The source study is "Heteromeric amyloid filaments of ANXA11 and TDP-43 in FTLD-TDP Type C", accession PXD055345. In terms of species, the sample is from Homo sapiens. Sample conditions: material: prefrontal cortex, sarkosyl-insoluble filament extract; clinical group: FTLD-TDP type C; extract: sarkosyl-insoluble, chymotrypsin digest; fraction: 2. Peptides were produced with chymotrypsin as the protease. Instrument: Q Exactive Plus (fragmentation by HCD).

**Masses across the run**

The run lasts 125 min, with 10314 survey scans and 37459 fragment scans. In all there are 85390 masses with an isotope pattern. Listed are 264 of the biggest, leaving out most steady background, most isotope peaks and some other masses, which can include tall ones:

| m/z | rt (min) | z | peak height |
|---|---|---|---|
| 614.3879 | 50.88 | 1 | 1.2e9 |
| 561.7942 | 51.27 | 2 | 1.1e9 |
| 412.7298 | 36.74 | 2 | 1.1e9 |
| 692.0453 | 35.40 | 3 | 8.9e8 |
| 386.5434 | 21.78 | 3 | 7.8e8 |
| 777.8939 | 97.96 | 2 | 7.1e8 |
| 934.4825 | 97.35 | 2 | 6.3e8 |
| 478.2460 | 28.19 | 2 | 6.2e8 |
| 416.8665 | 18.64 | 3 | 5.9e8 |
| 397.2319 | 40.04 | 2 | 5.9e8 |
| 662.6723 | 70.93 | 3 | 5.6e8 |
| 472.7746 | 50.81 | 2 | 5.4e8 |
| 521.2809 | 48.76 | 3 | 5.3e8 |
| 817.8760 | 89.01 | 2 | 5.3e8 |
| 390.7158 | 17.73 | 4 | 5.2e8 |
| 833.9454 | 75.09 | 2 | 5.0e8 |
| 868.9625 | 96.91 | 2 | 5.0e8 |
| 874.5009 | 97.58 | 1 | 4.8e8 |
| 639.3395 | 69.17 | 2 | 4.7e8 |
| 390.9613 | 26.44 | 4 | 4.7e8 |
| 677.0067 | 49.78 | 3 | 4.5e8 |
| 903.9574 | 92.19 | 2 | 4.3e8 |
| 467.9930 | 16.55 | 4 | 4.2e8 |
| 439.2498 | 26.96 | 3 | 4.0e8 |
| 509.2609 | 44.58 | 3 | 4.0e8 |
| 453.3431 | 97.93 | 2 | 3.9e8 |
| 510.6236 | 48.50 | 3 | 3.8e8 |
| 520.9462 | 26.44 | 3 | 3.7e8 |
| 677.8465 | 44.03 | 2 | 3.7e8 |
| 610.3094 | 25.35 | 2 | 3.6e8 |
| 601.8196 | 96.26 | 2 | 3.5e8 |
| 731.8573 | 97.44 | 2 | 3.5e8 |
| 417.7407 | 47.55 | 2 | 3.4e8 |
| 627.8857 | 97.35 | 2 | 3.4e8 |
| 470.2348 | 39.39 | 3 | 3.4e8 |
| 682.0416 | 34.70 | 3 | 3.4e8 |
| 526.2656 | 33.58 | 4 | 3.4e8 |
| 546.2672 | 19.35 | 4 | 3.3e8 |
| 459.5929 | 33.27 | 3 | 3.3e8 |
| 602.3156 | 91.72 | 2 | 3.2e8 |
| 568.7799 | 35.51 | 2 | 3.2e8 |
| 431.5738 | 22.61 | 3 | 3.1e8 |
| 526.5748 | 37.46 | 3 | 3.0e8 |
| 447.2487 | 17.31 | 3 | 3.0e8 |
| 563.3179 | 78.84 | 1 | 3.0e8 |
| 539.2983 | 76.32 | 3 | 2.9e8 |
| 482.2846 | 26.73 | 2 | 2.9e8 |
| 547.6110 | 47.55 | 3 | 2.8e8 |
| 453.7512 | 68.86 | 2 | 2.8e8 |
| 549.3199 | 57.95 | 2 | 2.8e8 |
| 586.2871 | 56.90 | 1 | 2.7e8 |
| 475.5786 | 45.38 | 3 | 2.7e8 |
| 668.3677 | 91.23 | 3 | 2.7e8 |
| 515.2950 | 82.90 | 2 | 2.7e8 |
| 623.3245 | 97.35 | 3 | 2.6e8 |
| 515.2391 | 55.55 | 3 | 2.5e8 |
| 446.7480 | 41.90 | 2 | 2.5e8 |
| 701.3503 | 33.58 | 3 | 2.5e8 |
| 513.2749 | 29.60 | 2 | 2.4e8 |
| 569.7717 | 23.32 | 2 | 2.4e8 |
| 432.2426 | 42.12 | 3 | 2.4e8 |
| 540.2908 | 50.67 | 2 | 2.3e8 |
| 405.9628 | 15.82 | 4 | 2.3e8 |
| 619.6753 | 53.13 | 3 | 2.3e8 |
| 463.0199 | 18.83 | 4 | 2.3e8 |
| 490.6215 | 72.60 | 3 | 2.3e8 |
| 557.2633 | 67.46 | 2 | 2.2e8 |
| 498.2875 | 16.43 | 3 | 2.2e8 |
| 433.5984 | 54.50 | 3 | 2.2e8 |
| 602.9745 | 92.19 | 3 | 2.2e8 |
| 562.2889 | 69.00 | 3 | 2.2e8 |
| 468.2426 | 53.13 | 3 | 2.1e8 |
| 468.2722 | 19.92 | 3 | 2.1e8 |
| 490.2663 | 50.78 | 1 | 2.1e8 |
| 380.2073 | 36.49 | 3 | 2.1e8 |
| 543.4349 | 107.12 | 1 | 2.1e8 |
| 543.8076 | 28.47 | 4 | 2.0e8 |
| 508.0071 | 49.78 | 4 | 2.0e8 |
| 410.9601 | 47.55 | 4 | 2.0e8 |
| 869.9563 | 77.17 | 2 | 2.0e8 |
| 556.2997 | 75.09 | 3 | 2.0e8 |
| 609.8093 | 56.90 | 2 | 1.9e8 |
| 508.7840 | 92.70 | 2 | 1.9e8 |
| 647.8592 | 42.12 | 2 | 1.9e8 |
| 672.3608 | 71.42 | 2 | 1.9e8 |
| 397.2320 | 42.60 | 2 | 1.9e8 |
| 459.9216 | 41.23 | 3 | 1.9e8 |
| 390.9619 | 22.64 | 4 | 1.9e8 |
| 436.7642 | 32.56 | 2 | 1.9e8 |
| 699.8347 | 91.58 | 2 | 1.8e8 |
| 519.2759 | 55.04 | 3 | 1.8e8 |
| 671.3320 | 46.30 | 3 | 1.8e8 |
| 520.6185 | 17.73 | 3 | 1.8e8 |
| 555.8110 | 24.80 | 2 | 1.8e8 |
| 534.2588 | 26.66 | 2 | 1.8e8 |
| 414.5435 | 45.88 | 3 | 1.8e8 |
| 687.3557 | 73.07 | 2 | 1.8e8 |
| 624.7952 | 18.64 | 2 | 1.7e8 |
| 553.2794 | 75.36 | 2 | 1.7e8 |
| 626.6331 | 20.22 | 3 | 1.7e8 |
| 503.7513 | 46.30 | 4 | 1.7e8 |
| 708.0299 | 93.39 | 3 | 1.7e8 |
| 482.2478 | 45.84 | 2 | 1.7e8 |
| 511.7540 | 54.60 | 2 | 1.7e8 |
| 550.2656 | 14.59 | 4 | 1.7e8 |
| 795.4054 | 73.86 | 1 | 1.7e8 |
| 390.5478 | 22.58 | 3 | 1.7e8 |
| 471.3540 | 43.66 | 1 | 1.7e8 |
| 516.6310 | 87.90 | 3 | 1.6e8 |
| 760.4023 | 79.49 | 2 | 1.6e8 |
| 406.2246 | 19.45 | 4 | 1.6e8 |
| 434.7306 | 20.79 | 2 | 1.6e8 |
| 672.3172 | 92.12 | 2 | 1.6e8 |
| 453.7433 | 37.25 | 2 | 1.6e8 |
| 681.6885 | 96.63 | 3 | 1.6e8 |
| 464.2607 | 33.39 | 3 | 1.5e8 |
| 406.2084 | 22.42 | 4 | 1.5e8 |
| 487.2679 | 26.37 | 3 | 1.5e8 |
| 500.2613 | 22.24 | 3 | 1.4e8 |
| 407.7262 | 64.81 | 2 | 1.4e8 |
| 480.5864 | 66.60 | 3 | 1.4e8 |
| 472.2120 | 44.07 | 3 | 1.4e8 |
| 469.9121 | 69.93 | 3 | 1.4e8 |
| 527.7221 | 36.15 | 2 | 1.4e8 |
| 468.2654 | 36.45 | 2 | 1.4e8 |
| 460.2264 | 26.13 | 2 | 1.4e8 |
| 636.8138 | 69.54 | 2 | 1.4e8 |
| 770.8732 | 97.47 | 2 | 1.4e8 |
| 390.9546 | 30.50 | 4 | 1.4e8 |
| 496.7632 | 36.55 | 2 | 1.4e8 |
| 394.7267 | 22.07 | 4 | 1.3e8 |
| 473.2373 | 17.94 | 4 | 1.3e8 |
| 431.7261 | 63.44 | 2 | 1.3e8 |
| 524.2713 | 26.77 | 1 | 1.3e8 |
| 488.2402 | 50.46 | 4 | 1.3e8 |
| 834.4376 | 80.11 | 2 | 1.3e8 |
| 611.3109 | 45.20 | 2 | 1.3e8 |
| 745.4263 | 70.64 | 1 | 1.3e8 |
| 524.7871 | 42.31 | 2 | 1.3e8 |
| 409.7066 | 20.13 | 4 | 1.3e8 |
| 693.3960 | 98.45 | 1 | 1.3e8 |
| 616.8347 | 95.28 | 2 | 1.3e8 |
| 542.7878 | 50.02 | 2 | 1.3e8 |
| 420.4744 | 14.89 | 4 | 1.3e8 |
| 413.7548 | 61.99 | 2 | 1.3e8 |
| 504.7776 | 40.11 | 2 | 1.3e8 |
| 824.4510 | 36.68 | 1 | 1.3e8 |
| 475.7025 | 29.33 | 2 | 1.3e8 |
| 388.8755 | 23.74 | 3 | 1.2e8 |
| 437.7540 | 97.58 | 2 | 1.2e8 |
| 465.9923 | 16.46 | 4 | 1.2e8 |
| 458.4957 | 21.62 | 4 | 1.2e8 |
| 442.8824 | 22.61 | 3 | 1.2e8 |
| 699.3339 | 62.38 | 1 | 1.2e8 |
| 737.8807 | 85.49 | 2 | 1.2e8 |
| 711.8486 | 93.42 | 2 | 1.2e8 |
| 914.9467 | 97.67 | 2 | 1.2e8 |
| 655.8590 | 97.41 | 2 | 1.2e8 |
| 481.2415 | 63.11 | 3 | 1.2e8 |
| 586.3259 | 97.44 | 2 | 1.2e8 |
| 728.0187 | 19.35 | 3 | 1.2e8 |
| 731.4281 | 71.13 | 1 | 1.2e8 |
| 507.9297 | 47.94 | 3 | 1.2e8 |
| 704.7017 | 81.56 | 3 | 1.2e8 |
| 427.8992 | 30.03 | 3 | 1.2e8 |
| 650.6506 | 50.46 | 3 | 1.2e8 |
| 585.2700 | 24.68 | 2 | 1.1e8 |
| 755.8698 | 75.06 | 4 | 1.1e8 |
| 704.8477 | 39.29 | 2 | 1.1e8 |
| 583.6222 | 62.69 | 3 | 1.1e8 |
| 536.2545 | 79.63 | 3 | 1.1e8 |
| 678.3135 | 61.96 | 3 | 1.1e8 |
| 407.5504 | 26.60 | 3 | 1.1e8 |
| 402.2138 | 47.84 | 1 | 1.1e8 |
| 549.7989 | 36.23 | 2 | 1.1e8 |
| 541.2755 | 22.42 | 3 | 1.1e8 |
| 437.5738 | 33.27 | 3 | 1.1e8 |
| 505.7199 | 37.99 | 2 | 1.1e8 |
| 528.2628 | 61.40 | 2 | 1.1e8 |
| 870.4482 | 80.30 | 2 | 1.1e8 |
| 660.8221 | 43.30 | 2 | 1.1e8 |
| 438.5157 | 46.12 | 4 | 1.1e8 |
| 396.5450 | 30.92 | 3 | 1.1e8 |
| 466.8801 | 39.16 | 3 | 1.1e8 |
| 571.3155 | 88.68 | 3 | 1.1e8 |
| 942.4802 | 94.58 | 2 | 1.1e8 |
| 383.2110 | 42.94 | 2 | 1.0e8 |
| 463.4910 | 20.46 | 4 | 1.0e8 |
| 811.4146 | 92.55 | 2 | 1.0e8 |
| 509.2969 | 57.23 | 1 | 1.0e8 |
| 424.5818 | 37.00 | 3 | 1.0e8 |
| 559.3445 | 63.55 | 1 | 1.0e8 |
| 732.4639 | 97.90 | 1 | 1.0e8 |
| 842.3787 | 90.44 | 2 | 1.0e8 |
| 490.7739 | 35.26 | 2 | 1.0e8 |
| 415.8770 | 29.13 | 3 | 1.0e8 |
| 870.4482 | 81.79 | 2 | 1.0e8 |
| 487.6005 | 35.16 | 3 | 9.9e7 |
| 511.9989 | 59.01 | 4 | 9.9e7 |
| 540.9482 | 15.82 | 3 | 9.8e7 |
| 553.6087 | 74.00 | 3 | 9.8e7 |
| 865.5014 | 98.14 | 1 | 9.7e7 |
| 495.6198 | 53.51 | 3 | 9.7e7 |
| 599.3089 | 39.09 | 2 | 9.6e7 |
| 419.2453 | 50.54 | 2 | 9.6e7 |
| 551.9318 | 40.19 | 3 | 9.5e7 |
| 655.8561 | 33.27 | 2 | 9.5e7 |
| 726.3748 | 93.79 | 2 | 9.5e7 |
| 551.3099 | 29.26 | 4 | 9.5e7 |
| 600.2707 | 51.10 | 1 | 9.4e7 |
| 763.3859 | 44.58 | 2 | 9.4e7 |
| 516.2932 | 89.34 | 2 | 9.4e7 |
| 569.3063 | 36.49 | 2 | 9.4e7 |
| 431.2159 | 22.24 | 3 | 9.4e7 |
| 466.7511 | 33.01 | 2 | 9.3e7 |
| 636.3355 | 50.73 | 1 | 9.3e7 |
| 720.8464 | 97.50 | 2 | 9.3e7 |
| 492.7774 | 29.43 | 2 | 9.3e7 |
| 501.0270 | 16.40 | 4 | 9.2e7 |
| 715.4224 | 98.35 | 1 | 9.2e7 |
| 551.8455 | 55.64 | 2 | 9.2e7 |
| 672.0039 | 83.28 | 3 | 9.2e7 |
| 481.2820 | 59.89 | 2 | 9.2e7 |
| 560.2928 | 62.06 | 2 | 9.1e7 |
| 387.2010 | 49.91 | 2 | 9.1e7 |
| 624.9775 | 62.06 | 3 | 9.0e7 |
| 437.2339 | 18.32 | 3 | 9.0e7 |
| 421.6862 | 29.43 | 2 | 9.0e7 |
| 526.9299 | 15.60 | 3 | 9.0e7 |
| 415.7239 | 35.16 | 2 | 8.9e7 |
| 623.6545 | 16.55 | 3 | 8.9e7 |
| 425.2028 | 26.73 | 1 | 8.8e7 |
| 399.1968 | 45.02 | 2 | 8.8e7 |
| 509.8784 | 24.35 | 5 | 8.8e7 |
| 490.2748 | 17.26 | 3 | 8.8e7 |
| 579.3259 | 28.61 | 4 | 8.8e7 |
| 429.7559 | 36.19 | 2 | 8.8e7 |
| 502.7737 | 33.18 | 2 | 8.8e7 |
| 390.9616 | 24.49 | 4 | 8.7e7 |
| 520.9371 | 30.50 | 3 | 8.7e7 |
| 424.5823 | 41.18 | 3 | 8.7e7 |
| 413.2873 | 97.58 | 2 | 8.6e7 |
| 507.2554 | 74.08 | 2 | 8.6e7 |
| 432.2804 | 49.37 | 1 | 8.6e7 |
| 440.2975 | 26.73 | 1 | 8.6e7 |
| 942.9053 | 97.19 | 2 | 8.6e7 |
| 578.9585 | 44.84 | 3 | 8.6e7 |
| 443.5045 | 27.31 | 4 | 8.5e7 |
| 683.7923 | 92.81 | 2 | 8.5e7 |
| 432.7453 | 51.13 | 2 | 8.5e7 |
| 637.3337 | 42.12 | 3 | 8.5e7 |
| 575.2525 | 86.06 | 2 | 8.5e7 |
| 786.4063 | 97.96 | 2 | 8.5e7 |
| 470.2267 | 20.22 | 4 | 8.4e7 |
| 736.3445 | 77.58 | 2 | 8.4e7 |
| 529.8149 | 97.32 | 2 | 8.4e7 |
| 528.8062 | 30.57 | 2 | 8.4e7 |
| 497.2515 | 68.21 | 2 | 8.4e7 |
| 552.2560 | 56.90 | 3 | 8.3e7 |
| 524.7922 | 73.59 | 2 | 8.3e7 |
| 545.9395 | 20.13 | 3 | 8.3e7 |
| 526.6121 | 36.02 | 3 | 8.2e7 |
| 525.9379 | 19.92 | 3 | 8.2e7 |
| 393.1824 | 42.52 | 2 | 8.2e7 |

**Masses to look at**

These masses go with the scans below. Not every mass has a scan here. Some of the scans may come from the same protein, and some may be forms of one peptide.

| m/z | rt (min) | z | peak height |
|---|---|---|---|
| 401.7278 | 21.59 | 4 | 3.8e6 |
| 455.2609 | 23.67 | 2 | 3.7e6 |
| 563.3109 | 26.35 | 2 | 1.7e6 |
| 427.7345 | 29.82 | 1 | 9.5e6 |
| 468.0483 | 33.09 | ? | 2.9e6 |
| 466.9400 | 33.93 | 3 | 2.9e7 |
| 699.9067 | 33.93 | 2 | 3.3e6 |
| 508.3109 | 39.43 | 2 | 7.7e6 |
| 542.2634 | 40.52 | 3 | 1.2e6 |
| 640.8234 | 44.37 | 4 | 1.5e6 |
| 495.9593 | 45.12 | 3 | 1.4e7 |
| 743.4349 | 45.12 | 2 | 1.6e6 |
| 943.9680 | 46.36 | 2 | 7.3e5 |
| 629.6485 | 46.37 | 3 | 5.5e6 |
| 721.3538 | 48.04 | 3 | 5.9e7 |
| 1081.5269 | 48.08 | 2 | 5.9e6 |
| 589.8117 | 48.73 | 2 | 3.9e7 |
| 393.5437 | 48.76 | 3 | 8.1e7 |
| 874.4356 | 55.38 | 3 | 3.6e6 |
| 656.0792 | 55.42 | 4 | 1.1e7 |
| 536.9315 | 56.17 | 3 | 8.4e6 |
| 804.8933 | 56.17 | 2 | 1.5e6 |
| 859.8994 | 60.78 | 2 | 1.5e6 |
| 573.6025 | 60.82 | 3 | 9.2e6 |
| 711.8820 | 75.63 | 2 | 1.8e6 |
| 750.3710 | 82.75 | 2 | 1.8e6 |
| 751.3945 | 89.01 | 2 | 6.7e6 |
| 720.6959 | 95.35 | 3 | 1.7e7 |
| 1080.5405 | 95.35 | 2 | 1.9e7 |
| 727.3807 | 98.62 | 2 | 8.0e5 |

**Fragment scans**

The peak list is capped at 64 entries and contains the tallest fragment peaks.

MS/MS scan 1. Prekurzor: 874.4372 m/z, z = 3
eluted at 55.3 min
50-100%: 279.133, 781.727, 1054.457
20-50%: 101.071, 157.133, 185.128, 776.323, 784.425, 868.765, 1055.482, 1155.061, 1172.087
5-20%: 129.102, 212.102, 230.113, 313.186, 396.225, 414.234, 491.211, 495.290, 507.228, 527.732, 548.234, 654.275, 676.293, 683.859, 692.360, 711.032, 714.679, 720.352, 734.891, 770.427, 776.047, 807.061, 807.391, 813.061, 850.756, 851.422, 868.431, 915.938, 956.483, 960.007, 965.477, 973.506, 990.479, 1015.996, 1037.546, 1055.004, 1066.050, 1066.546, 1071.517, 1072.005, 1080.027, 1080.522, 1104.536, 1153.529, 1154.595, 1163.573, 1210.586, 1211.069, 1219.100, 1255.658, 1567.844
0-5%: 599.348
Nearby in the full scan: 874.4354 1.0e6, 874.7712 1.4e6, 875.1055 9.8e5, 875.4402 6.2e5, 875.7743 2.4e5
Assignment: ALQTVEKERGLGGEVPGSHQGPDPY - 0.99
From: Transmembrane protein 205 (TMEM205, Q6UW68)
Annotated peaks:
ion	m/z
y2 +PY	279.133
y4 +PD	491.211
y5 +G	548.234
y6 +Q	676.293
y10	1054.457
y10++	527.732
y11 +V	1153.529
y19++	990.479
y20++ +E	1055.004
y21++ +V	1104.536
y22++ +T	1155.061
y23++ +Q	1219.100
y23+++	813.061
y24+++ +L	850.756
b2 +AL	185.128
b3 +Q	313.186
b4 +T	414.234
b14++	734.891
b15 +V	1567.844
b15++	784.425
b19++	973.506
b20++ +Q	1037.546
b21++ +G	1066.050
b23++ +PD	1172.087
y23-NH3++	1210.586
b4-H2O	396.225
b5-H2O	495.290
b23-NH3++	1163.573
a2	157.133
precursor-H2O+++	868.431
precursor-NH3+++	868.765
internal-QT-H2O	212.102
internal-QT	230.113
internal-PGSHQ	507.228
Q immonium	101.071
b21++ isotope	1066.546

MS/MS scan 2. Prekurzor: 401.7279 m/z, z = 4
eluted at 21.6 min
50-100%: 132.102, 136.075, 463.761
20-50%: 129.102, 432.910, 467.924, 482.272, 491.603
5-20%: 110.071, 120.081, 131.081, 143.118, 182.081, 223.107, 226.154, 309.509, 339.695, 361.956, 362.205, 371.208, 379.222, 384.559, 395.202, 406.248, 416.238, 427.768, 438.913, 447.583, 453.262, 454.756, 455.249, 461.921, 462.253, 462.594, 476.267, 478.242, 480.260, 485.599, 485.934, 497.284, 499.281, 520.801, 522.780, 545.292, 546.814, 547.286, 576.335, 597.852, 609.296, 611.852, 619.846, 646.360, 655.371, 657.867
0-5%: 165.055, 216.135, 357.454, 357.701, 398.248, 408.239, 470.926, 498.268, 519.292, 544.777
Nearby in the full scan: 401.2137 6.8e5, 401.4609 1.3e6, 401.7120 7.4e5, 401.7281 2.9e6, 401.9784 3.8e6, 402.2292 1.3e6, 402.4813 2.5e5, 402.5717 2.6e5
Assignment: RQLREKDPKYSAL - 0.99
From: Transmembrane protein 205 (TMEM205, Q6UW68)
Annotated peaks:
ion	m/z
y1 +L	132.102
y6++	339.695
b3 +RQL	398.248
b6++ +REK	406.248
b7++ +D	463.761
b7+++	309.509
b9++ +PK	576.335
b9+++	384.559
b10++ +Y	657.867
b10+++	438.913
b11+++ +S	467.924
b12+++ +A	491.603
b7-H2O++	454.756
b7-NH3++	455.249
internal-PK	226.154
internal-PKYSA	547.286
Y immonium	136.075

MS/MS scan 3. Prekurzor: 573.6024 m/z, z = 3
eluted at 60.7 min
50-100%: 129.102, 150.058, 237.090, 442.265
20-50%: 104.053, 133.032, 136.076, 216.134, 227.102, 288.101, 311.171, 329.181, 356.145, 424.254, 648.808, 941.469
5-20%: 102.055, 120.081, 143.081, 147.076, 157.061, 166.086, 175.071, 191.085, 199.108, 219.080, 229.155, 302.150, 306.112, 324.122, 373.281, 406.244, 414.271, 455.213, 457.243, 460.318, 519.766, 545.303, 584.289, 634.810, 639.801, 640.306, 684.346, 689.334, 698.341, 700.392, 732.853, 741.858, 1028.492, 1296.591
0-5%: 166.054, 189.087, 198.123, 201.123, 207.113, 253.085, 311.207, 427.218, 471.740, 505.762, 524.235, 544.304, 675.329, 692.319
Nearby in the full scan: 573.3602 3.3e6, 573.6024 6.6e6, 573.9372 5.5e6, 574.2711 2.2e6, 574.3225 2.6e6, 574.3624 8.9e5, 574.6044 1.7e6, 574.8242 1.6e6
Assignment: KGETKSFYPEEVSSM - 0.99
From: Heat shock cognate 71 kDa protein (HSPA8, P11142)
Annotated peaks:
ion	m/z
y1 +M	150.058
y2 +S	237.090
y3 +S	324.122
b5	544.304
b8 +SFY	941.469
b9++ +P	519.766
b10++ +E	584.289
b11++ +E	648.808
b12++ +V	698.341
b13++ +S	741.858
y2-H2O	219.080
y3-H2O	306.112
b11-H2O++	639.801
b12-H2O++	689.334
b13-H2O++	732.853
internal-PEE	356.145
internal-PEEV	455.213
E immonium	102.055
M immonium	104.053
F immonium	120.081
Y immonium	136.076
b11-H2O++ isotope	640.306

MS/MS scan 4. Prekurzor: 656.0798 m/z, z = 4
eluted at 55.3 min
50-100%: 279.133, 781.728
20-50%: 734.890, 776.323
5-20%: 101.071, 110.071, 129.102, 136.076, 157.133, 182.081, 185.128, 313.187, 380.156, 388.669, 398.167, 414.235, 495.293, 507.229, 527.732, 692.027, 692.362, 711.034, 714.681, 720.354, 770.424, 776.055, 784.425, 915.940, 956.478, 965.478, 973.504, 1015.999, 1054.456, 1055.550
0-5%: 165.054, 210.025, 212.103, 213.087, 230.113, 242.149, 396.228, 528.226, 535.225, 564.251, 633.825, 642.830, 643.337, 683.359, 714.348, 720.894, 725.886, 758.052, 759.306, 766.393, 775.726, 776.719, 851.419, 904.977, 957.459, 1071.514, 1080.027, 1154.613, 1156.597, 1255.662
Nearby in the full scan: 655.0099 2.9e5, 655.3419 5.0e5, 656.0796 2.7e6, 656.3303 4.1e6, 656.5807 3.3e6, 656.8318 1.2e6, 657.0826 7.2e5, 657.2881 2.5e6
The same neutral mass as scan 1, at another charge and at about the same time. The peaks in common include that scan's b3, b4, b14++, b15++, b19++, y2, y10 and y10++.
Assignment: ALQTVEKERGLGGEVPGSHQGPDPY - 0.90
From: Transmembrane protein 205 (TMEM205, Q6UW68)
Annotated peaks:
ion	m/z
y1 +Y	182.081
y2 +P	279.133
y10	1054.456
y10++	527.732
b2 +AL	185.128
b3 +Q	313.187
b4 +T	414.235
b14++	734.890
b15++ +V	784.425
b18++ +PGS	904.977
b19++ +H	973.504
b20+++ +Q	692.027
b21+++ +G	711.034
b23+++ +PD	781.728
b4-H2O	396.228
b5-H2O	495.293
b14-H2O++	725.886
a2	157.133
internal-QT-H2O	212.103
internal-PD	213.087
internal-QT	230.113
internal-LQ	242.149
internal-QGPD	398.167
internal-PGSHQ	507.229
internal-PGSHQG	564.251
Q immonium	101.071
H immonium	110.071
Y immonium	136.076
b20+++ isotope	692.362

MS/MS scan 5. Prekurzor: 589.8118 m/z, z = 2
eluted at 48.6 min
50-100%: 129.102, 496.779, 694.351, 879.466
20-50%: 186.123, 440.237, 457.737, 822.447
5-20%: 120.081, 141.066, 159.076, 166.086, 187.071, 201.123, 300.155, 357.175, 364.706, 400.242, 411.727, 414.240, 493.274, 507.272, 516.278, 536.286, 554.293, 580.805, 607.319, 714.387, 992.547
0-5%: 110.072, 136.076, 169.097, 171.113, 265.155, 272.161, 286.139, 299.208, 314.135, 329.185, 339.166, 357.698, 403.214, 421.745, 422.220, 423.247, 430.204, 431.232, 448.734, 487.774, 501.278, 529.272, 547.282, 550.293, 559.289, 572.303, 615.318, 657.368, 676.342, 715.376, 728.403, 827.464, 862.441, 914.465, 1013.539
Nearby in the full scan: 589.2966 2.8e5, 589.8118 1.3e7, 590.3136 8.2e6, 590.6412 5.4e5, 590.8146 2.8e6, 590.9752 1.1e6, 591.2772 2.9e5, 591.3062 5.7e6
Assignment: ADLGKSARDVF - 0.99
From: Non-selective voltage-gated ion channel VDAC1 (VDAC1, P21796)
Annotated peaks:
ion	m/z
y1 +F	166.086
y2 +V	265.155
y4 +RD	536.286
y5 +A	607.319
y6 +S	694.351
y7 +K	822.447
y7++	411.727
y8 +G	879.466
y8++	440.237
y9 +L	992.547
y9++	496.779
y10++ +D	554.293
b2 +AD	187.071
b3 +L	300.155
b4 +G	357.175
b6 +KS	572.303
b9 +ARD	914.465
b9++	457.737
b10 +V	1013.539
b10++	507.272
y6-H2O	676.342
y7-NH3++	403.214
y8-NH3	862.441
y8-H2O++	431.232
y9-H2O++	487.774
b4-H2O	339.166
b9-H2O++	448.734
a2	159.076
a3	272.161
precursor-H2O++	580.805
internal-LG	171.113
internal-GK	186.123
internal-DLG	286.139
internal-LGK	299.208
internal-SARD	430.204
F immonium	120.081

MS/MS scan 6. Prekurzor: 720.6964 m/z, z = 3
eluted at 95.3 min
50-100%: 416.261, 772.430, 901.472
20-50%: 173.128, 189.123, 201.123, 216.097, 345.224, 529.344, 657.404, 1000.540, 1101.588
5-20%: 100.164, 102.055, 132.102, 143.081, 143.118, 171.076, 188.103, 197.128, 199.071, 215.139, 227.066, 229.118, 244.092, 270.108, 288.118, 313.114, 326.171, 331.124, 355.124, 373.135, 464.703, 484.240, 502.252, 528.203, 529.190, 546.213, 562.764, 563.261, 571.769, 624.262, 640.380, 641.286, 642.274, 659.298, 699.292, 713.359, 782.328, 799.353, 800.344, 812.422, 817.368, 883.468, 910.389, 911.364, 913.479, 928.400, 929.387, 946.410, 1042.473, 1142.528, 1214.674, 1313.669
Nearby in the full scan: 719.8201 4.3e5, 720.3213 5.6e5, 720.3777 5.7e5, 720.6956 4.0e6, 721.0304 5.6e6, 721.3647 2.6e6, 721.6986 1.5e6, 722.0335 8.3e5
Assignment: NTDNTLGTEITVEDQLARGL - 0.99
From: Non-selective voltage-gated ion channel VDAC1 (VDAC1, P21796)
Annotated peaks:
ion	m/z
y1 +L	132.102
y2 +G	189.123
y3 +R	345.224
y4 +A	416.261
y5 +L	529.344
y6 +Q	657.404
y7 +D	772.430
y8 +E	901.472
y9 +V	1000.540
y10 +T	1101.588
y11 +I	1214.674
b2 +NT	216.097
b3 +D	331.124
b5 +NT	546.213
b6 +L	659.298
b8 +GT	817.368
b9 +E	946.410
y6-NH3	640.380
y8-H2O	883.468
b2-NH3	199.071
b3-H2O	313.114
b5-H2O	528.203
b5-NH3	529.190
b6-H2O	641.286
b6-NH3	642.274
b7-NH3	699.292
b8-H2O	799.353
b8-NH3	800.344
b9-H2O	928.400
b9-NH3	929.387
b10-NH3	1042.473
b11-H2O	1142.528
a2	188.103
internal-TV-CO	173.128
internal-TL-H2O	197.128
internal-TV	201.123
internal-TL	215.139
internal-VE	229.118
internal-DQ	244.092
internal-GTE-H2O	270.108
internal-GTE	288.118
internal-EDQ-H2O	355.124
internal-EDQ	373.135
E immonium	102.055

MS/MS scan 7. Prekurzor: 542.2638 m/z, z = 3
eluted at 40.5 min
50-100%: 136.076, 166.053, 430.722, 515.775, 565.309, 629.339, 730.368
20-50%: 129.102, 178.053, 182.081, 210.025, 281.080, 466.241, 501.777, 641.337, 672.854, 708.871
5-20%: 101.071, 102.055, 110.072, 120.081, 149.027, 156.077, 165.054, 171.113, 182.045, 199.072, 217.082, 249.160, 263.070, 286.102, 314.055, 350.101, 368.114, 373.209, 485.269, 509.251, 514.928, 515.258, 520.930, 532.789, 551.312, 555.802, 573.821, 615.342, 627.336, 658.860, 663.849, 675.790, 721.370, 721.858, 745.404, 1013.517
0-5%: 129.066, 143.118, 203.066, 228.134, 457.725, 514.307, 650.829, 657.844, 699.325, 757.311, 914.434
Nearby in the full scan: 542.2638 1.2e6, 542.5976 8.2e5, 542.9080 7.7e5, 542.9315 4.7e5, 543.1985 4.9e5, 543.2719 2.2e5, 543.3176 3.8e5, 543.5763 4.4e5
Assignment: IGRRFDDAVVQSDM[Oxidation] - 0.99
From: Heat shock cognate 71 kDa protein (HSPA8, P11142)
Annotated peaks:
ion	m/z
y1 +M[Oxidation]	166.053
y2 +D	281.080
y3 +S	368.114
b2 +IG	171.113
b6	745.404
b6++	373.209
b7++ +D	430.722
b8++ +A	466.241
b9++ +V	515.775
b10++ +V	565.309
b11++ +Q	629.339
b12++ +S	672.854
b13++ +D	730.368
y1-CH4SO	102.055
y2-CH4SO	217.082
y2-H2O	263.070
y3-H2O	350.101
b8-NH3++	457.725
b9-NH3	1013.517
b12-H2O++	663.849
b13-NH3++	721.858
a2	143.118
precursor-CH4SO+++	520.930
internal-SD	203.066
internal-VQ	228.134
Q immonium	101.071
F immonium	120.081

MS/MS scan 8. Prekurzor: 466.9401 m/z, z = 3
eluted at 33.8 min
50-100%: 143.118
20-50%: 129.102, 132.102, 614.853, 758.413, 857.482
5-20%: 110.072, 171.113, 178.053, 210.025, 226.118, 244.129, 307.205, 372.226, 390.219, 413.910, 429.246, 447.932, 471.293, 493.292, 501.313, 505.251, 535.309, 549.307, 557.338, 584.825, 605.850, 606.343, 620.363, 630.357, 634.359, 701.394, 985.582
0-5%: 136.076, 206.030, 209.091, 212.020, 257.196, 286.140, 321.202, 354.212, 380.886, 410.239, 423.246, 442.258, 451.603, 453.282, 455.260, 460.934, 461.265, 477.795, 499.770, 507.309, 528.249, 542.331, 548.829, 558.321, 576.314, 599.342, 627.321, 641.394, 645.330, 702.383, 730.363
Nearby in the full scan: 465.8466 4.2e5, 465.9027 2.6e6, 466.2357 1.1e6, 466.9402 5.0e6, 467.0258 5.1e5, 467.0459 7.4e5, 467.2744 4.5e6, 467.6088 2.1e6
Assignment: GLDKKVGAERNVL - 0.99
From: Heat shock cognate 71 kDa protein (HSPA8, P11142)
Annotated peaks:
ion	m/z
y1 +L	132.102
y4 +RNV	501.313
y5 +E	630.357
y6 +A	701.394
y7 +G	758.413
y8 +V	857.482
y8++	429.246
y9 +K	985.582
y9++	493.292
y10++ +K	557.338
y11++ +D	614.853
y11+++	410.239
y12+++ +L	447.932
b2 +GL	171.113
b3 +D	286.140
b5 +KK	542.331
b6 +V	641.394
b6++	321.202
b11++	584.825
b12++ +V	634.359
y10-NH3++	548.829
y11-H2O++	605.850
y11-NH3++	606.343
b11-NH3++	576.314
a2	143.118
precursor-H2O+++	460.934
precursor-NH3+++	461.265
internal-DK	244.129
internal-KK	257.196
internal-DKK	372.226
internal-DKKV	471.293

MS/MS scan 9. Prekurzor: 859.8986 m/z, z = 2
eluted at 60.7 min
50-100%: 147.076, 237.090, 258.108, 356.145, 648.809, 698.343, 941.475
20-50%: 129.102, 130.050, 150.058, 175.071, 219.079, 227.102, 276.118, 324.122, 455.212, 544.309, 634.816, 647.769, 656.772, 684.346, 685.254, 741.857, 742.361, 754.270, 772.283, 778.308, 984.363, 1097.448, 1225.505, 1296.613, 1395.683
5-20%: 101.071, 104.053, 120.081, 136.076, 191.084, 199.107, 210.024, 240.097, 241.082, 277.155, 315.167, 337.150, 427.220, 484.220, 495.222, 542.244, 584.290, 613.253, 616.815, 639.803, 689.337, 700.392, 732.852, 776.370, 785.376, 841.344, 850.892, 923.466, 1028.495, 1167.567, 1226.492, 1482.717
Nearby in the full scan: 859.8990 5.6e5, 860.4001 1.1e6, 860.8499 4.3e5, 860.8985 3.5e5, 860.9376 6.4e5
The same neutral mass as scan 3, in a different charge state and at about the same time. Recurring here: scan 3's b8, b10++, b11++, b12++, b13++, y1, y2 and y3.
Assignment: KGETKSFYPEEVSSM - 0.99
From: Heat shock cognate 71 kDa protein (HSPA8, P11142)
Annotated peaks:
ion	m/z
y1 +M	150.058
y2 +S	237.090
y3 +S	324.122
b3 +KGE	315.167
b5 +TK	544.309
b8 +SFY	941.475
b10 +PE	1167.567
b10++	584.290
b11 +E	1296.613
b11++	648.809
b12 +V	1395.683
b12++	698.343
b13 +S	1482.717
b13++	741.857
b14++ +S	785.376
y2-H2O	219.079
b8-H2O	923.466
b11-H2O++	639.803
b12-H2O++	689.337
b13-H2O++	732.852
b14-H2O++	776.370
precursor-H2O++	850.892
internal-SS-CO	147.076
internal-SS	175.071
internal-PE-CO	199.107
internal-PE	227.102
internal-PEE	356.145
internal-PEEV	455.212
internal-SFYP	495.222
internal-PEEVS	542.244
M immonium	104.053
F immonium	120.081
Y immonium	136.076
b13++ isotope	742.361

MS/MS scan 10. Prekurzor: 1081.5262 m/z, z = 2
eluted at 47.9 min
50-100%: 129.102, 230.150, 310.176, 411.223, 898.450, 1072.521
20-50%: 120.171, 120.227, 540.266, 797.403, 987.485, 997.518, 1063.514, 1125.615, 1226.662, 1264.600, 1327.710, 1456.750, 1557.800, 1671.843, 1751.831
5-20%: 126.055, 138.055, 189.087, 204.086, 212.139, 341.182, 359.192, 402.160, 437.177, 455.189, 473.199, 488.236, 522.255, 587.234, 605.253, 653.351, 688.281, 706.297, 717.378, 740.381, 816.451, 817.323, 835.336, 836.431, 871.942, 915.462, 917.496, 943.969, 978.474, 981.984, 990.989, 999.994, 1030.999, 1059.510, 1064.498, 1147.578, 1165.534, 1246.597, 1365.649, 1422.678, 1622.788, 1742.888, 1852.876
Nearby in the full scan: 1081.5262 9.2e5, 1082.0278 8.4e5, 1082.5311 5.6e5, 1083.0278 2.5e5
Assignment: TSSGSANTETTKVTGSLETKY - 0.99
From: Non-selective voltage-gated ion channel VDAC1 (VDAC1, P21796)
Annotated peaks:
ion	m/z
y2 +KY	310.176
y3 +T	411.223
y4 +E	540.266
y5 +L	653.351
y6 +S	740.381
y7 +G	797.403
y8 +T	898.450
y9 +V	997.518
y10 +K	1125.615
y11 +T	1226.662
y12 +T	1327.710
y13 +E	1456.750
y14 +T	1557.800
y15 +N	1671.843
y15++	836.431
y16 +A	1742.888
y16++	871.942
y17++ +S	915.462
y18++ +G	943.969
y19++ +S	987.485
y20++ +S	1030.999
b2 +TS	189.087
b7	605.253
b8 +T	706.297
b9 +E	835.336
b12 +TTK	1165.534
b13 +V	1264.600
b14 +T	1365.649
b15 +G	1422.678
b17 +SL	1622.788
b18 +E	1751.831
b19 +T	1852.876
b20++ +K	990.989
y4-H2O	522.255
y19-H2O++	978.474
b5-H2O	402.160
b6-H2O	473.199
b13-H2O	1246.597
b20-H2O++	981.984
precursor-H2O++	1072.521
internal-TK-H2O	212.139
internal-TK	230.150
internal-ETK-H2O	341.182
internal-ETK	359.192

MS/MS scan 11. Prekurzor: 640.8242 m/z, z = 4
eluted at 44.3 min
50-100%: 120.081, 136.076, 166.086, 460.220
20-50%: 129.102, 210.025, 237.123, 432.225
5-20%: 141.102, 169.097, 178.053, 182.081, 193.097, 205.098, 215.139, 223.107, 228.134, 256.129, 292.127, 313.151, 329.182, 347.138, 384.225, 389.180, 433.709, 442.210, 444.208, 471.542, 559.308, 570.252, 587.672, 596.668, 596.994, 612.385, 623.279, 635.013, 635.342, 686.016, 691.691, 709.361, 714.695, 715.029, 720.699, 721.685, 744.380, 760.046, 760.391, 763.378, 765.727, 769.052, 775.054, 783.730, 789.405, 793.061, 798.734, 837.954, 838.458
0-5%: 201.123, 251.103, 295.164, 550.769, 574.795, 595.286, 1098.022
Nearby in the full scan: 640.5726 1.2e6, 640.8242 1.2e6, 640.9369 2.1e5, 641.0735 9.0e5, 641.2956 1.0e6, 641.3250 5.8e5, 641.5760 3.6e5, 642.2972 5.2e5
Assignment: KAEDEKQRDKVSSKNSLESYAF as its M+1 isotope - 0.90
From: Heat shock cognate 71 kDa protein (HSPA8, P11142)
Annotated peaks:
ion	m/z
y1 +F	166.086
y2 +A	237.123
b3 +KAE	329.182
b4 +D	444.208
b9++	550.769
b18+++	691.691
b19+++ +S	720.699
b20+++ +Y	775.054
b21+++ +A	798.734
F immonium	120.081
Y immonium	136.076

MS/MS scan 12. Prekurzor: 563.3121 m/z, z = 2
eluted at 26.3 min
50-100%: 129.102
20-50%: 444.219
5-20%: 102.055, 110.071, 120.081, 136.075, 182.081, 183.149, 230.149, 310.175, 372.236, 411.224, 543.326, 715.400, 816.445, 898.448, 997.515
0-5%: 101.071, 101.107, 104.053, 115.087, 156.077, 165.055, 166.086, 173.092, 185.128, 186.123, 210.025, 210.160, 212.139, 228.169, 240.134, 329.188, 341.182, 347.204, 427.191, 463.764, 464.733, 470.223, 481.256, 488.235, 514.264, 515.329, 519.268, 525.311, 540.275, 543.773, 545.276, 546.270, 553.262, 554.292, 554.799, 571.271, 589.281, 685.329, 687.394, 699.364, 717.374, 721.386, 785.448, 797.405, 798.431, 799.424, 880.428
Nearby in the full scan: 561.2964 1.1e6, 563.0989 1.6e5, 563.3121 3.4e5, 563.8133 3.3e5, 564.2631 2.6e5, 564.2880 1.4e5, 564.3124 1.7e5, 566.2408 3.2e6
Compared with scan 10, this peptide measures about 1036.43 Da lighter. Recurring here: scan 10's y2, y3, y4, y7, y8 and y9. Moved by the same mass: that scan's b13 to 228.169 (b2 here), b18 to 715.400 (b7 here), b19 to 816.445 (b8 here).
Assignment: KVTGSLETKY - 0.99
From: Non-selective voltage-gated ion channel VDAC1 (VDAC1, P21796)
Annotated peaks:
ion	m/z
y1 +Y	182.081
y2 +K	310.175
y3 +T	411.224
y4 +E	540.275
y7 +GSL	797.405
y8 +T	898.448
y9 +V	997.515
b2 +KV	228.169
b7	715.400
b8 +T	816.445
y8-H2O	880.428
b2-H2O	210.160
b8-H2O	798.431
b8-NH3	799.424
b9-H2O++	463.764
a1	101.107
precursor-NH3++	554.799
E immonium	102.055
Y immonium	136.075

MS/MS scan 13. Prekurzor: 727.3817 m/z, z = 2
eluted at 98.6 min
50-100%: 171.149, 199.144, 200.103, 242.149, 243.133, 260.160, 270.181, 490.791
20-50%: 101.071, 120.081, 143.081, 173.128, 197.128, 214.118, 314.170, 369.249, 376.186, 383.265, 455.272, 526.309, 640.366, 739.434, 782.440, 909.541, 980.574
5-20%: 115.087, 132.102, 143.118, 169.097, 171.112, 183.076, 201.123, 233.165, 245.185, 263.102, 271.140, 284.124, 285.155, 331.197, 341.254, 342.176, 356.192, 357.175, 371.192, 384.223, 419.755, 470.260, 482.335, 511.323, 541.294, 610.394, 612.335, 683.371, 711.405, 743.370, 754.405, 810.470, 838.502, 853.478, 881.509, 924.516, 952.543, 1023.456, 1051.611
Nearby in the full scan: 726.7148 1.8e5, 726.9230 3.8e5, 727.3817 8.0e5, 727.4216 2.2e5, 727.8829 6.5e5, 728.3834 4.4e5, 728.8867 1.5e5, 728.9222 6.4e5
Assignment: IFDLGGGTFDVSIL - 0.60
From: Heat shock cognate 71 kDa protein (HSPA8, P11142) (or a close relative), if the peptide is right
Annotated peaks:
ion	m/z
y1 +L	132.102
y2 +I	245.185
b3 +IFD	376.186
b8-H2O	743.370
a2	233.165
F immonium	120.081

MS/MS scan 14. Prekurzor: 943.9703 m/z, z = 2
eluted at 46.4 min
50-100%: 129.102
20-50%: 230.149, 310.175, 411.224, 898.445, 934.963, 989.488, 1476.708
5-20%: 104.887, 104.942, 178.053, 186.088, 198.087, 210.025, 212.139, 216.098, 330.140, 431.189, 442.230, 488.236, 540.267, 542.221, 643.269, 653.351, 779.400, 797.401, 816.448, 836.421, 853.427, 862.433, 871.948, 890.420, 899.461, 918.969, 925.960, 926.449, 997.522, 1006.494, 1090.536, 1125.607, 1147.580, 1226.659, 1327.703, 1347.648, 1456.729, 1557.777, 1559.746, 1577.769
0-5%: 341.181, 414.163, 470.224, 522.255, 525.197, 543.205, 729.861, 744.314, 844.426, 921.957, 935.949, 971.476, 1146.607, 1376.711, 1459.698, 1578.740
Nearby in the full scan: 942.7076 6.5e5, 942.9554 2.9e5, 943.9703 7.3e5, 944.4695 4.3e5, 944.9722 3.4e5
Against scan 10, this peptide measures about 275.11 Da lighter. Recurring here: that scan's y9, y10, y11, y12, y13, y14, y15++ and y16++. Moved by the same mass: that scan's b7 to 330.140 (b4 here), b8 to 431.189 (b5 here), b12 to 890.420 (b9 here), b13 to 989.488 (b10 here), b14 to 1090.536 (b11 here).
Assignment: GSANTETTKVTGSLETKY - 0.99
From: Non-selective voltage-gated ion channel VDAC1 (VDAC1, P21796)
Annotated peaks:
ion	m/z
y2 +KY	310.175
y3 +T	411.224
y4 +E	540.267
y5 +L	653.351
y7 +GS	797.401
y8 +T	898.445
y9 +V	997.522
y10 +K	1125.607
y11 +T	1226.659
y12 +T	1327.703
y13 +E	1456.729
y14 +T	1557.777
y14++	779.400
y15++ +N	836.421
y16++ +A	871.948
b3 +GSA	216.098
b4 +N	330.140
b5 +T	431.189
b9	890.420
b10 +V	989.488
b11 +T	1090.536
b12 +G	1147.580
b15 +SLE	1476.708
b16 +T	1577.769
b17++ +K	853.427
y4-H2O	522.255
b3-H2O	198.087
b5-NH3	414.163
b6-H2O	542.221
b6-NH3	543.205
b7-H2O	643.269
b8-H2O	744.314
b10-H2O	971.476
b15-NH3	1459.698
b15-H2O++	729.861
b16-H2O	1559.746
b17-H2O++	844.426
precursor-H2O++	934.963
internal-AN	186.088
internal-TK-H2O	212.139
internal-TK	230.149

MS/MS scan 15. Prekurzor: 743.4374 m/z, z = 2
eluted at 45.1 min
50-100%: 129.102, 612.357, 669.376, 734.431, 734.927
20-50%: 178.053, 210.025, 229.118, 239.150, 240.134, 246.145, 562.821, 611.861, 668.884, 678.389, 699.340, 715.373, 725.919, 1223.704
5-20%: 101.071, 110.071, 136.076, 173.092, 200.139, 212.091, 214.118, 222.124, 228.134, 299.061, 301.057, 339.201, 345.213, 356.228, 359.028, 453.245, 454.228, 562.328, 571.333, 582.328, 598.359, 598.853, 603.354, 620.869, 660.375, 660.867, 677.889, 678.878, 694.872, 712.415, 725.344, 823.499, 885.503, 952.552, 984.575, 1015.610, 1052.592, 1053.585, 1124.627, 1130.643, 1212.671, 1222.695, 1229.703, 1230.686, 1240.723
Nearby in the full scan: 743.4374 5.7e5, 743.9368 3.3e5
Assignment: QKVN[Deamidated]KKLETAVNL - 0.99
From: Non-selective voltage-gated ion channel VDAC1 (VDAC1, P21796)
Annotated peaks:
ion	m/z
y2 +NL	246.145
y3 +V	345.213
y9	1015.610
y10 +N[Deamidated]	1130.643
y11 +V	1229.703
b3 +QKV	356.228
b10++	571.333
b11 +V	1240.723
b11++	620.869
b12++ +N	677.889
y2-H2O	228.134
y2-NH3	229.118
y11-NH3	1212.671
b2-H2O	239.150
b2-NH3	240.134
b3-NH3	339.201
b4-H2O	453.245
b4-NH3	454.228
b5-NH3	582.328
b7-NH3	823.499
b8-NH3	952.552
b9-NH3	1053.585
b10-NH3	1124.627
b10-H2O++	562.328
b10-NH3++	562.821
b11-NH3	1223.704
b11-H2O++	611.861
b11-NH3++	612.357
b12-H2O++	668.884
b12-NH3++	669.376
a1	101.071
precursor-H2O++	734.431
precursor-NH3++	734.927
internal-TA	173.092
internal-VN	214.118
b12++ isotope	678.389

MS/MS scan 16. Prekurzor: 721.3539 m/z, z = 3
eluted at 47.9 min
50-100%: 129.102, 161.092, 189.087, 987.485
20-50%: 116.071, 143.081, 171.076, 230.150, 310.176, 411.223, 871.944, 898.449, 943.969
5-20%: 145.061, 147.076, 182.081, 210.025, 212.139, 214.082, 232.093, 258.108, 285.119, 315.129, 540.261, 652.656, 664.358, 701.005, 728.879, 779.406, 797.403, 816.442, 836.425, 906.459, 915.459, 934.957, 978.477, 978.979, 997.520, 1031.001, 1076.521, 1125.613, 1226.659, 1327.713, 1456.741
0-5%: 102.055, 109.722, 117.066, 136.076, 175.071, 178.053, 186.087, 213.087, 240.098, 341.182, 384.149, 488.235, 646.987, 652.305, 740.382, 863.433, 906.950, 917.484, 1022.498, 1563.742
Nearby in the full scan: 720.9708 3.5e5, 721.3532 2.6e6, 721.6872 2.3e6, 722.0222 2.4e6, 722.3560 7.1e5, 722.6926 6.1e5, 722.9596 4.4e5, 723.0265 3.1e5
Same neutral mass as scan 10, in a different charge state and at about the same time. Shared peaks include scan 10's y12, y13, y15++, y16++, y17++, y18++, y19++ and y20++.
Assignment: TSSGSANTETTKVTGSLETKY - 0.99
From: Non-selective voltage-gated ion channel VDAC1 (VDAC1, P21796)
Annotated peaks:
ion	m/z
y1 +Y	182.081
y2 +K	310.176
y3 +T	411.223
y4 +E	540.261
y6 +SL	740.382
y7 +G	797.403
y8 +T	898.449
y9 +V	997.520
y10 +K	1125.613
y11 +T	1226.659
y12 +T	1327.713
y12++	664.358
y13 +E	1456.741
y13++	728.879
y14++ +T	779.406
y15++ +N	836.425
y16++ +A	871.944
y17++ +S	915.459
y18++ +G	943.969
y19++ +S	987.485
y20++ +S	1031.001
b2 +TS	189.087
y2-NH3++	147.076
y16-NH3++	863.433
y17-H2O++	906.459
y17-NH3++	906.950
y18-H2O++	934.957
y19-H2O++	978.477
y19-NH3++	978.979
b2-H2O	171.076
b3-H2O	258.108
b4-H2O	315.129
a2	161.092
internal-SG-CO	117.066
internal-SG	145.061
internal-SS	175.071
internal-AN	186.087
internal-TK-H2O	212.139
internal-SSG-H2O	214.082
internal-TK	230.150
internal-SSG	232.093
E immonium	102.055
Y immonium	136.076

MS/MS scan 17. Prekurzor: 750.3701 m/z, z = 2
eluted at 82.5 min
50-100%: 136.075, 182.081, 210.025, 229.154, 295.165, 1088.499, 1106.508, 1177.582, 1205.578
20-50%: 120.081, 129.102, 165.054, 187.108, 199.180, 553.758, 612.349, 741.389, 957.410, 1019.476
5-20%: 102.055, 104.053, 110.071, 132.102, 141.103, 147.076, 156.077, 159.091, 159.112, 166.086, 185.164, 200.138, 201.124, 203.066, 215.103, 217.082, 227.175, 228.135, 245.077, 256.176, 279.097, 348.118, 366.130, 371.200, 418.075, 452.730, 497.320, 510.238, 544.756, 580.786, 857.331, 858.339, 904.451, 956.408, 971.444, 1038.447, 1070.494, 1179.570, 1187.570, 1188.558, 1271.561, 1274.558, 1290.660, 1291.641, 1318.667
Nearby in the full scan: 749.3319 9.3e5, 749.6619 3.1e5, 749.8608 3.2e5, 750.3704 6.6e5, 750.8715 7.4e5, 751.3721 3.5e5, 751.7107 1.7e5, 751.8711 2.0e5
Assignment: VRLQDEYDSVLY - 0.99
From: Tryptophan--tRNA ligase, mitochondrial (WARS2, Q9UGM6)
Annotated peaks:
ion	m/z
y1 +Y	182.081
y2 +L	295.165
b2 +VR	256.176
b4 +LQ	497.320
b5 +D	612.349
b6 +E	741.389
b6++	371.200
b7 +Y	904.451
b7++	452.730
b8 +D	1019.476
b8++	510.238
b9 +S	1106.508
b9++	553.758
b10 +V	1205.578
b11 +L	1318.667
b9-H2O	1088.499
b9-H2O++	544.756
b10-H2O	1187.570
b10-NH3	1188.558
a10	1177.582
a11	1290.660
internal-SV-CO	159.112
internal-SV	187.108
internal-DS	203.066
internal-DE-CO	217.082
internal-DE	245.077
internal-YD	279.097
internal-YDS-H2O	348.118
internal-YDS	366.130
E immonium	102.055
Y immonium	136.075

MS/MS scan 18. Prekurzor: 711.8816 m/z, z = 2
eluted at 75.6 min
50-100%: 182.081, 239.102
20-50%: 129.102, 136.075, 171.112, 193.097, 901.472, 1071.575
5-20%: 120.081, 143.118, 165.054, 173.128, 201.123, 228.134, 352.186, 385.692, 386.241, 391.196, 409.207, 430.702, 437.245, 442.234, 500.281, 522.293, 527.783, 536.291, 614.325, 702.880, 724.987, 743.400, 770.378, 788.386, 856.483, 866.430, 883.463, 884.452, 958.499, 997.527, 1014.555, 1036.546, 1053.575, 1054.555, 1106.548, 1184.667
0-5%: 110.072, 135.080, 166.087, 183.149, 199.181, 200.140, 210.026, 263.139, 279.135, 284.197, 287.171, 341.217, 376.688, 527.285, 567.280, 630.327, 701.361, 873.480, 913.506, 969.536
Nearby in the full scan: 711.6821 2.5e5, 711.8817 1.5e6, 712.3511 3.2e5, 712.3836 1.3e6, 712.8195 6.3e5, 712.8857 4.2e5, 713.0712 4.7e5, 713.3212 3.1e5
Assignment: SAKVNNSSLIGLGY - 0.99
From: Non-selective voltage-gated ion channel VDAC1 (VDAC1, P21796)
Annotated peaks:
ion	m/z
y1 +Y	182.081
y2 +G	239.102
y3 +L	352.186
y4 +G	409.207
y5 +I	522.293
b3 +SAK	287.171
b4 +V	386.241
b5 +N	500.281
b6 +N	614.325
b7 +S	701.361
b8 +S	788.386
b9 +L	901.472
b10 +I	1014.555
b11 +G	1071.575
b11++	536.291
b12 +L	1184.667
y4-H2O	391.196
b8-H2O	770.378
b8-H2O++	385.692
b9-H2O	883.463
b9-NH3	884.452
b9-H2O++	442.234
b10-NH3	997.527
b11-H2O	1053.575
b11-NH3	1054.555
b11-H2O++	527.285
b11-NH3++	527.783
a9	873.480
precursor-H2O++	702.880
internal-IG-CO	143.118
internal-IG	171.112
internal-SL-CO	173.128
internal-AK	200.140
internal-SL	201.123
internal-GLG	228.134
internal-LIG	284.197
internal-IGLG	341.217
Y immonium	136.075

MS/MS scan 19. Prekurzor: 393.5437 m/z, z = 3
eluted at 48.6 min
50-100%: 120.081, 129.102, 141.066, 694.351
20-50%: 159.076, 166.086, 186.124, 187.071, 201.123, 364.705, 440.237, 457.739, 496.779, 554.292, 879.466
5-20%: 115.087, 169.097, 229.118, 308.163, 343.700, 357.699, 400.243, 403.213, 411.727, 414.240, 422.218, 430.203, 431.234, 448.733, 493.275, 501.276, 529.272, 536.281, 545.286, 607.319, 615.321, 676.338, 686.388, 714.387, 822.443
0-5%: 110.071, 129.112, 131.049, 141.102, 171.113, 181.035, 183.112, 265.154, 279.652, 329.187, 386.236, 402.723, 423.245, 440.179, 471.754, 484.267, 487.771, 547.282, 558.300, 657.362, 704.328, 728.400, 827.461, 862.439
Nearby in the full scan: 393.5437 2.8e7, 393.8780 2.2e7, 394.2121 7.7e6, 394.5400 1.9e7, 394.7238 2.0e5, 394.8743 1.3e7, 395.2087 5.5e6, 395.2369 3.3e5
The same neutral mass as scan 5, in a different charge state and at about the same time. Recurring here: that scan's y5, y6, y7, y7++, y8, y8++, y9++ and y10++.
Assignment: ADLGKSARDVF - 0.99
From: Non-selective voltage-gated ion channel VDAC1 (VDAC1, P21796)
Annotated peaks:
ion	m/z
y1 +F	166.086
y2 +V	265.154
y4 +RD	536.281
y5 +A	607.319
y6 +S	694.351
y7 +K	822.443
y7++	411.727
y8 +G	879.466
y8++	440.237
y9++ +L	496.779
y10++ +D	554.292
b2 +AD	187.071
b9++	457.739
y6-H2O	676.338
y7-H2O++	402.723
y7-NH3++	403.213
y8-NH3	862.439
y8-H2O++	431.234
y9-H2O++	487.771
y10-H2O++	545.286
b9-H2O++	448.733
a2	159.076
internal-LG	171.113
internal-GK	186.124
internal-DL-CO	201.123
internal-DL	229.118
internal-LGKS	386.236
internal-SARD	430.203
F immonium	120.081
R immonium	129.112

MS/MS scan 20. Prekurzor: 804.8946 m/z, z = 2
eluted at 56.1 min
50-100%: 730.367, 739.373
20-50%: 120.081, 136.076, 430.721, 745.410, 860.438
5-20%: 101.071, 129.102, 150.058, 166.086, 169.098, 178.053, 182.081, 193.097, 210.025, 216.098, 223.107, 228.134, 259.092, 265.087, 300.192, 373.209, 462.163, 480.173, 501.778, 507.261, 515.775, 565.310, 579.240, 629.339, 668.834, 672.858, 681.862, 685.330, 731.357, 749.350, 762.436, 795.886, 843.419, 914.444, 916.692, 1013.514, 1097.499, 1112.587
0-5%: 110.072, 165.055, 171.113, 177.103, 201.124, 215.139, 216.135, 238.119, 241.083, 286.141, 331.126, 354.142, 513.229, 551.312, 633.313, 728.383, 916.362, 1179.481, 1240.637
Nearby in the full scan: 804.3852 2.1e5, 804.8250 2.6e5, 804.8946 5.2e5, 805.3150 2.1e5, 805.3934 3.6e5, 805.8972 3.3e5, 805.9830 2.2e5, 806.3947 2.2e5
Against scan 7, this peptide measures about 15.99 Da lighter. Recurring here: that scan's b2, b6, b7++, b9++, b10++, b11++, b12++ and b13++. Moved by the same mass: that scan's y1 to 150.058, y2 to 265.087.
Assignment: IGRRFDDAVVQSDM - 0.99
From: Heat shock cognate 71 kDa protein (HSPA8, P11142)
Annotated peaks:
ion	m/z
y1 +M	150.058
y2 +D	265.087
y4 +QS	480.173
y5 +V	579.240
y7 +AV	749.350
b2 +IG	171.113
b6	745.410
b7 +D	860.438
b7++	430.721
b9++ +AV	515.775
b10++ +V	565.310
b11++ +Q	629.339
b12++ +S	672.858
b13++ +D	730.367
y4-H2O	462.163
b6-NH3	728.383
b7-NH3	843.419
b8-NH3	914.444
b9-NH3	1013.514
b9-NH3++	507.261
b10-NH3	1112.587
b11-NH3	1240.637
precursor-H2O++	795.886
internal-QS	216.098
internal-VQ	228.134
internal-DAV	286.141
internal-QSD	331.126
Q immonium	101.071
F immonium	120.081

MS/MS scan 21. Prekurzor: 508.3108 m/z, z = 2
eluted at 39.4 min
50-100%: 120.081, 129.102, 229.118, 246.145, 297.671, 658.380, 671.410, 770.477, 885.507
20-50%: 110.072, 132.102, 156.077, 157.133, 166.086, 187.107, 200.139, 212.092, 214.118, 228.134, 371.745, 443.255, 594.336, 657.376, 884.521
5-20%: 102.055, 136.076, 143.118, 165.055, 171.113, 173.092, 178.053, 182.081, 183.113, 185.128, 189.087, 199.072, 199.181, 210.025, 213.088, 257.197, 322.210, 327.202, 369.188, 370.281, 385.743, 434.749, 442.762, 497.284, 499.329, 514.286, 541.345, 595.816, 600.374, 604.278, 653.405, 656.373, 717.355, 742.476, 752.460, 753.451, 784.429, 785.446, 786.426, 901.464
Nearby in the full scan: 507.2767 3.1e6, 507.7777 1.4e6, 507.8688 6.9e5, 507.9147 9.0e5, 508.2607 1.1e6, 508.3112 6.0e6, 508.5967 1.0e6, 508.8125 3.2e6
Relative to scan 15, this peptide measures about 470.25 Da lighter. The peaks in common include that scan's y2. Shifted by that mass, divided by the ion's charge: scan 15's b11 to 770.477 (b7 here), b11++ to 385.743 (b7++ here), b12++ to 442.762 (b8++ here).
Assignment: KKLETAVNL - 0.99
From: Non-selective voltage-gated ion channel VDAC1 (VDAC1, P21796)
Annotated peaks:
ion	m/z
y1 +L	132.102
y2 +N	246.145
b2 +KK	257.197
b3 +L	370.281
b4 +E	499.329
b5 +T	600.374
b6 +A	671.410
b7 +V	770.477
b7++	385.743
b8 +N	884.521
b8++	442.762
y2-H2O	228.134
y2-NH3	229.118
b6-H2O++	327.202
b7-H2O	752.460
b7-NH3	753.451
E immonium	102.055

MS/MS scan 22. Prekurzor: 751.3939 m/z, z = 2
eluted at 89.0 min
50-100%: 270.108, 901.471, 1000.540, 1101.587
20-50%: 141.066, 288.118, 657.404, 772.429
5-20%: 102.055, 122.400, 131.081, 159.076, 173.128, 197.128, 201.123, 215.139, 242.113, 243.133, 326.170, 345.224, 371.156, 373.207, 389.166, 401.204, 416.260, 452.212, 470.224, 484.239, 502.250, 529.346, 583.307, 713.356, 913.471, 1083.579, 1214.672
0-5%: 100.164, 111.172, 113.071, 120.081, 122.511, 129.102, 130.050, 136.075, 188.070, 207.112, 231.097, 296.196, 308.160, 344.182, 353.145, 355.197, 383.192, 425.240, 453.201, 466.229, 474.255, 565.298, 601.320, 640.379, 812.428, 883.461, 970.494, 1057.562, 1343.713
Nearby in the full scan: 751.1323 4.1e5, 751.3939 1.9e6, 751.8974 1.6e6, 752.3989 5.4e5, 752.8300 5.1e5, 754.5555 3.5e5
Against scan 6, the neutral mass is about 658.29 Da lighter. The peaks in common include that scan's y4, y5, y6, y7, y8, y9, y10 and y11. Moved by the same mass: scan 6's b8 to 159.076 (b2 here), b9 to 288.118 (b3 here).
Assignment: GTEITVEDQLARGL - 0.99
From: Non-selective voltage-gated ion channel VDAC1 (VDAC1, P21796)
Annotated peaks:
ion	m/z
y3 +RGL	345.224
y4 +A	416.260
y5 +L	529.346
y6 +Q	657.404
y7 +D	772.429
y8 +E	901.471
y9 +V	1000.540
y10 +T	1101.587
y11 +I	1214.672
y12 +E	1343.713
b2 +GT	159.076
b3 +E	288.118
b4 +I	401.204
b5 +T	502.250
b6 +V	601.320
y6-NH3	640.379
y8-H2O	883.461
y10-H2O	1083.579
b2-H2O	141.066
b3-H2O	270.108
b4-H2O	383.192
b5-H2O	484.239
b6-H2O	583.307
a2	131.081
a4	373.207
a5	474.255
internal-TV-CO	173.128
internal-IT-H2O	197.128
internal-TV	201.123
internal-IT	215.139
internal-TE	231.097
internal-EI	243.133
internal-TEI-H2O	326.170
internal-TEI	344.182
E immonium	102.055

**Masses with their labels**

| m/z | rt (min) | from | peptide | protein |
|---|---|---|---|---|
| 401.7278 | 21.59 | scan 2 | RQLREKDPKYSAL | TMEM205 |
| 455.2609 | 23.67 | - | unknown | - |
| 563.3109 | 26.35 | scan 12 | KVTGSLETKY | VDAC1 |
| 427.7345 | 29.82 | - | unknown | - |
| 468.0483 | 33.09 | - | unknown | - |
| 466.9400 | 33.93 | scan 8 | GLDKKVGAERNVL | HSPA8 |
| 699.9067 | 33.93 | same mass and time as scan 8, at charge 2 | GLDKKVGAERNVL | HSPA8 |
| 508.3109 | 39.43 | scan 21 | KKLETAVNL | VDAC1 |
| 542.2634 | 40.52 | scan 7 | IGRRFDDAVVQSDM[Oxidation] | HSPA8 |
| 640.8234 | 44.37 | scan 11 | KAEDEKQRDKVSSKNSLESYAF as its M+1 isotope | HSPA8 |
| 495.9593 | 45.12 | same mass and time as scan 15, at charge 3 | QKVN[Deamidated]KKLETAVNL | VDAC1 |
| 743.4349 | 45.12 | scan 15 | QKVN[Deamidated]KKLETAVNL | VDAC1 |
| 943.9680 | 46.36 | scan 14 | GSANTETTKVTGSLETKY | VDAC1 |
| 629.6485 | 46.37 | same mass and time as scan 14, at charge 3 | GSANTETTKVTGSLETKY | VDAC1 |
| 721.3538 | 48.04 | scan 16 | TSSGSANTETTKVTGSLETKY | VDAC1 |
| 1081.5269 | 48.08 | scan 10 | TSSGSANTETTKVTGSLETKY | VDAC1 |
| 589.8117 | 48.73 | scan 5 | ADLGKSARDVF | VDAC1 |
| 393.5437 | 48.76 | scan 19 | ADLGKSARDVF | VDAC1 |
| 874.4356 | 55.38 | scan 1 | ALQTVEKERGLGGEVPGSHQGPDPY | TMEM205 |
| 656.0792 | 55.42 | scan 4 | ALQTVEKERGLGGEVPGSHQGPDPY | TMEM205 |
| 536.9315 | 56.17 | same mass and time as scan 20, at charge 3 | IGRRFDDAVVQSDM | HSPA8 |
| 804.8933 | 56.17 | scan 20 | IGRRFDDAVVQSDM | HSPA8 |
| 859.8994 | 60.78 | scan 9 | KGETKSFYPEEVSSM | HSPA8 |
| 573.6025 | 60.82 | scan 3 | KGETKSFYPEEVSSM | HSPA8 |
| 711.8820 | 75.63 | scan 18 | SAKVNNSSLIGLGY | VDAC1 |
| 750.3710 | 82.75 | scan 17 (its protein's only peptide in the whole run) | VRLQDEYDSVLY | WARS2 (rests on one peptide) |
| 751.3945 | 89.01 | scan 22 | GTEITVEDQLARGL | VDAC1 |
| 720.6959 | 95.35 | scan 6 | NTDNTLGTEITVEDQLARGL | VDAC1 |
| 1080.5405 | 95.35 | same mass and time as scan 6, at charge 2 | NTDNTLGTEITVEDQLARGL | VDAC1 |
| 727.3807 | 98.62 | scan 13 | IFDLGGGTFDVSIL (uncertain) | HSPA8 (or a close relative), if the peptide is right |

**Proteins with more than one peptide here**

- Scans 1, 2 and 4: 2 peptides of Transmembrane protein 205 (TMEM205, Q6UW68). These scans cover residues 116-153 of its 189 residues.
- Scans 3, 7, 8, 9, 11 and 20: 4 peptides of Heat shock cognate 71 kDa protein (HSPA8, P11142). These scans cover residues 74-87, 108-122, 184-196 and 526-547 of its 646 residues. Scan 13 may belong here too.
- Scans 5, 6, 10, 12, 14, 15, 16, 18, 19, 21 and 22: 9 peptides of Non-selective voltage-gated ion channel VDAC1 (VDAC1, P21796). These scans cover residues 8-18, 42-62, 76-95, 196-208 and 234-247 of its 283 residues.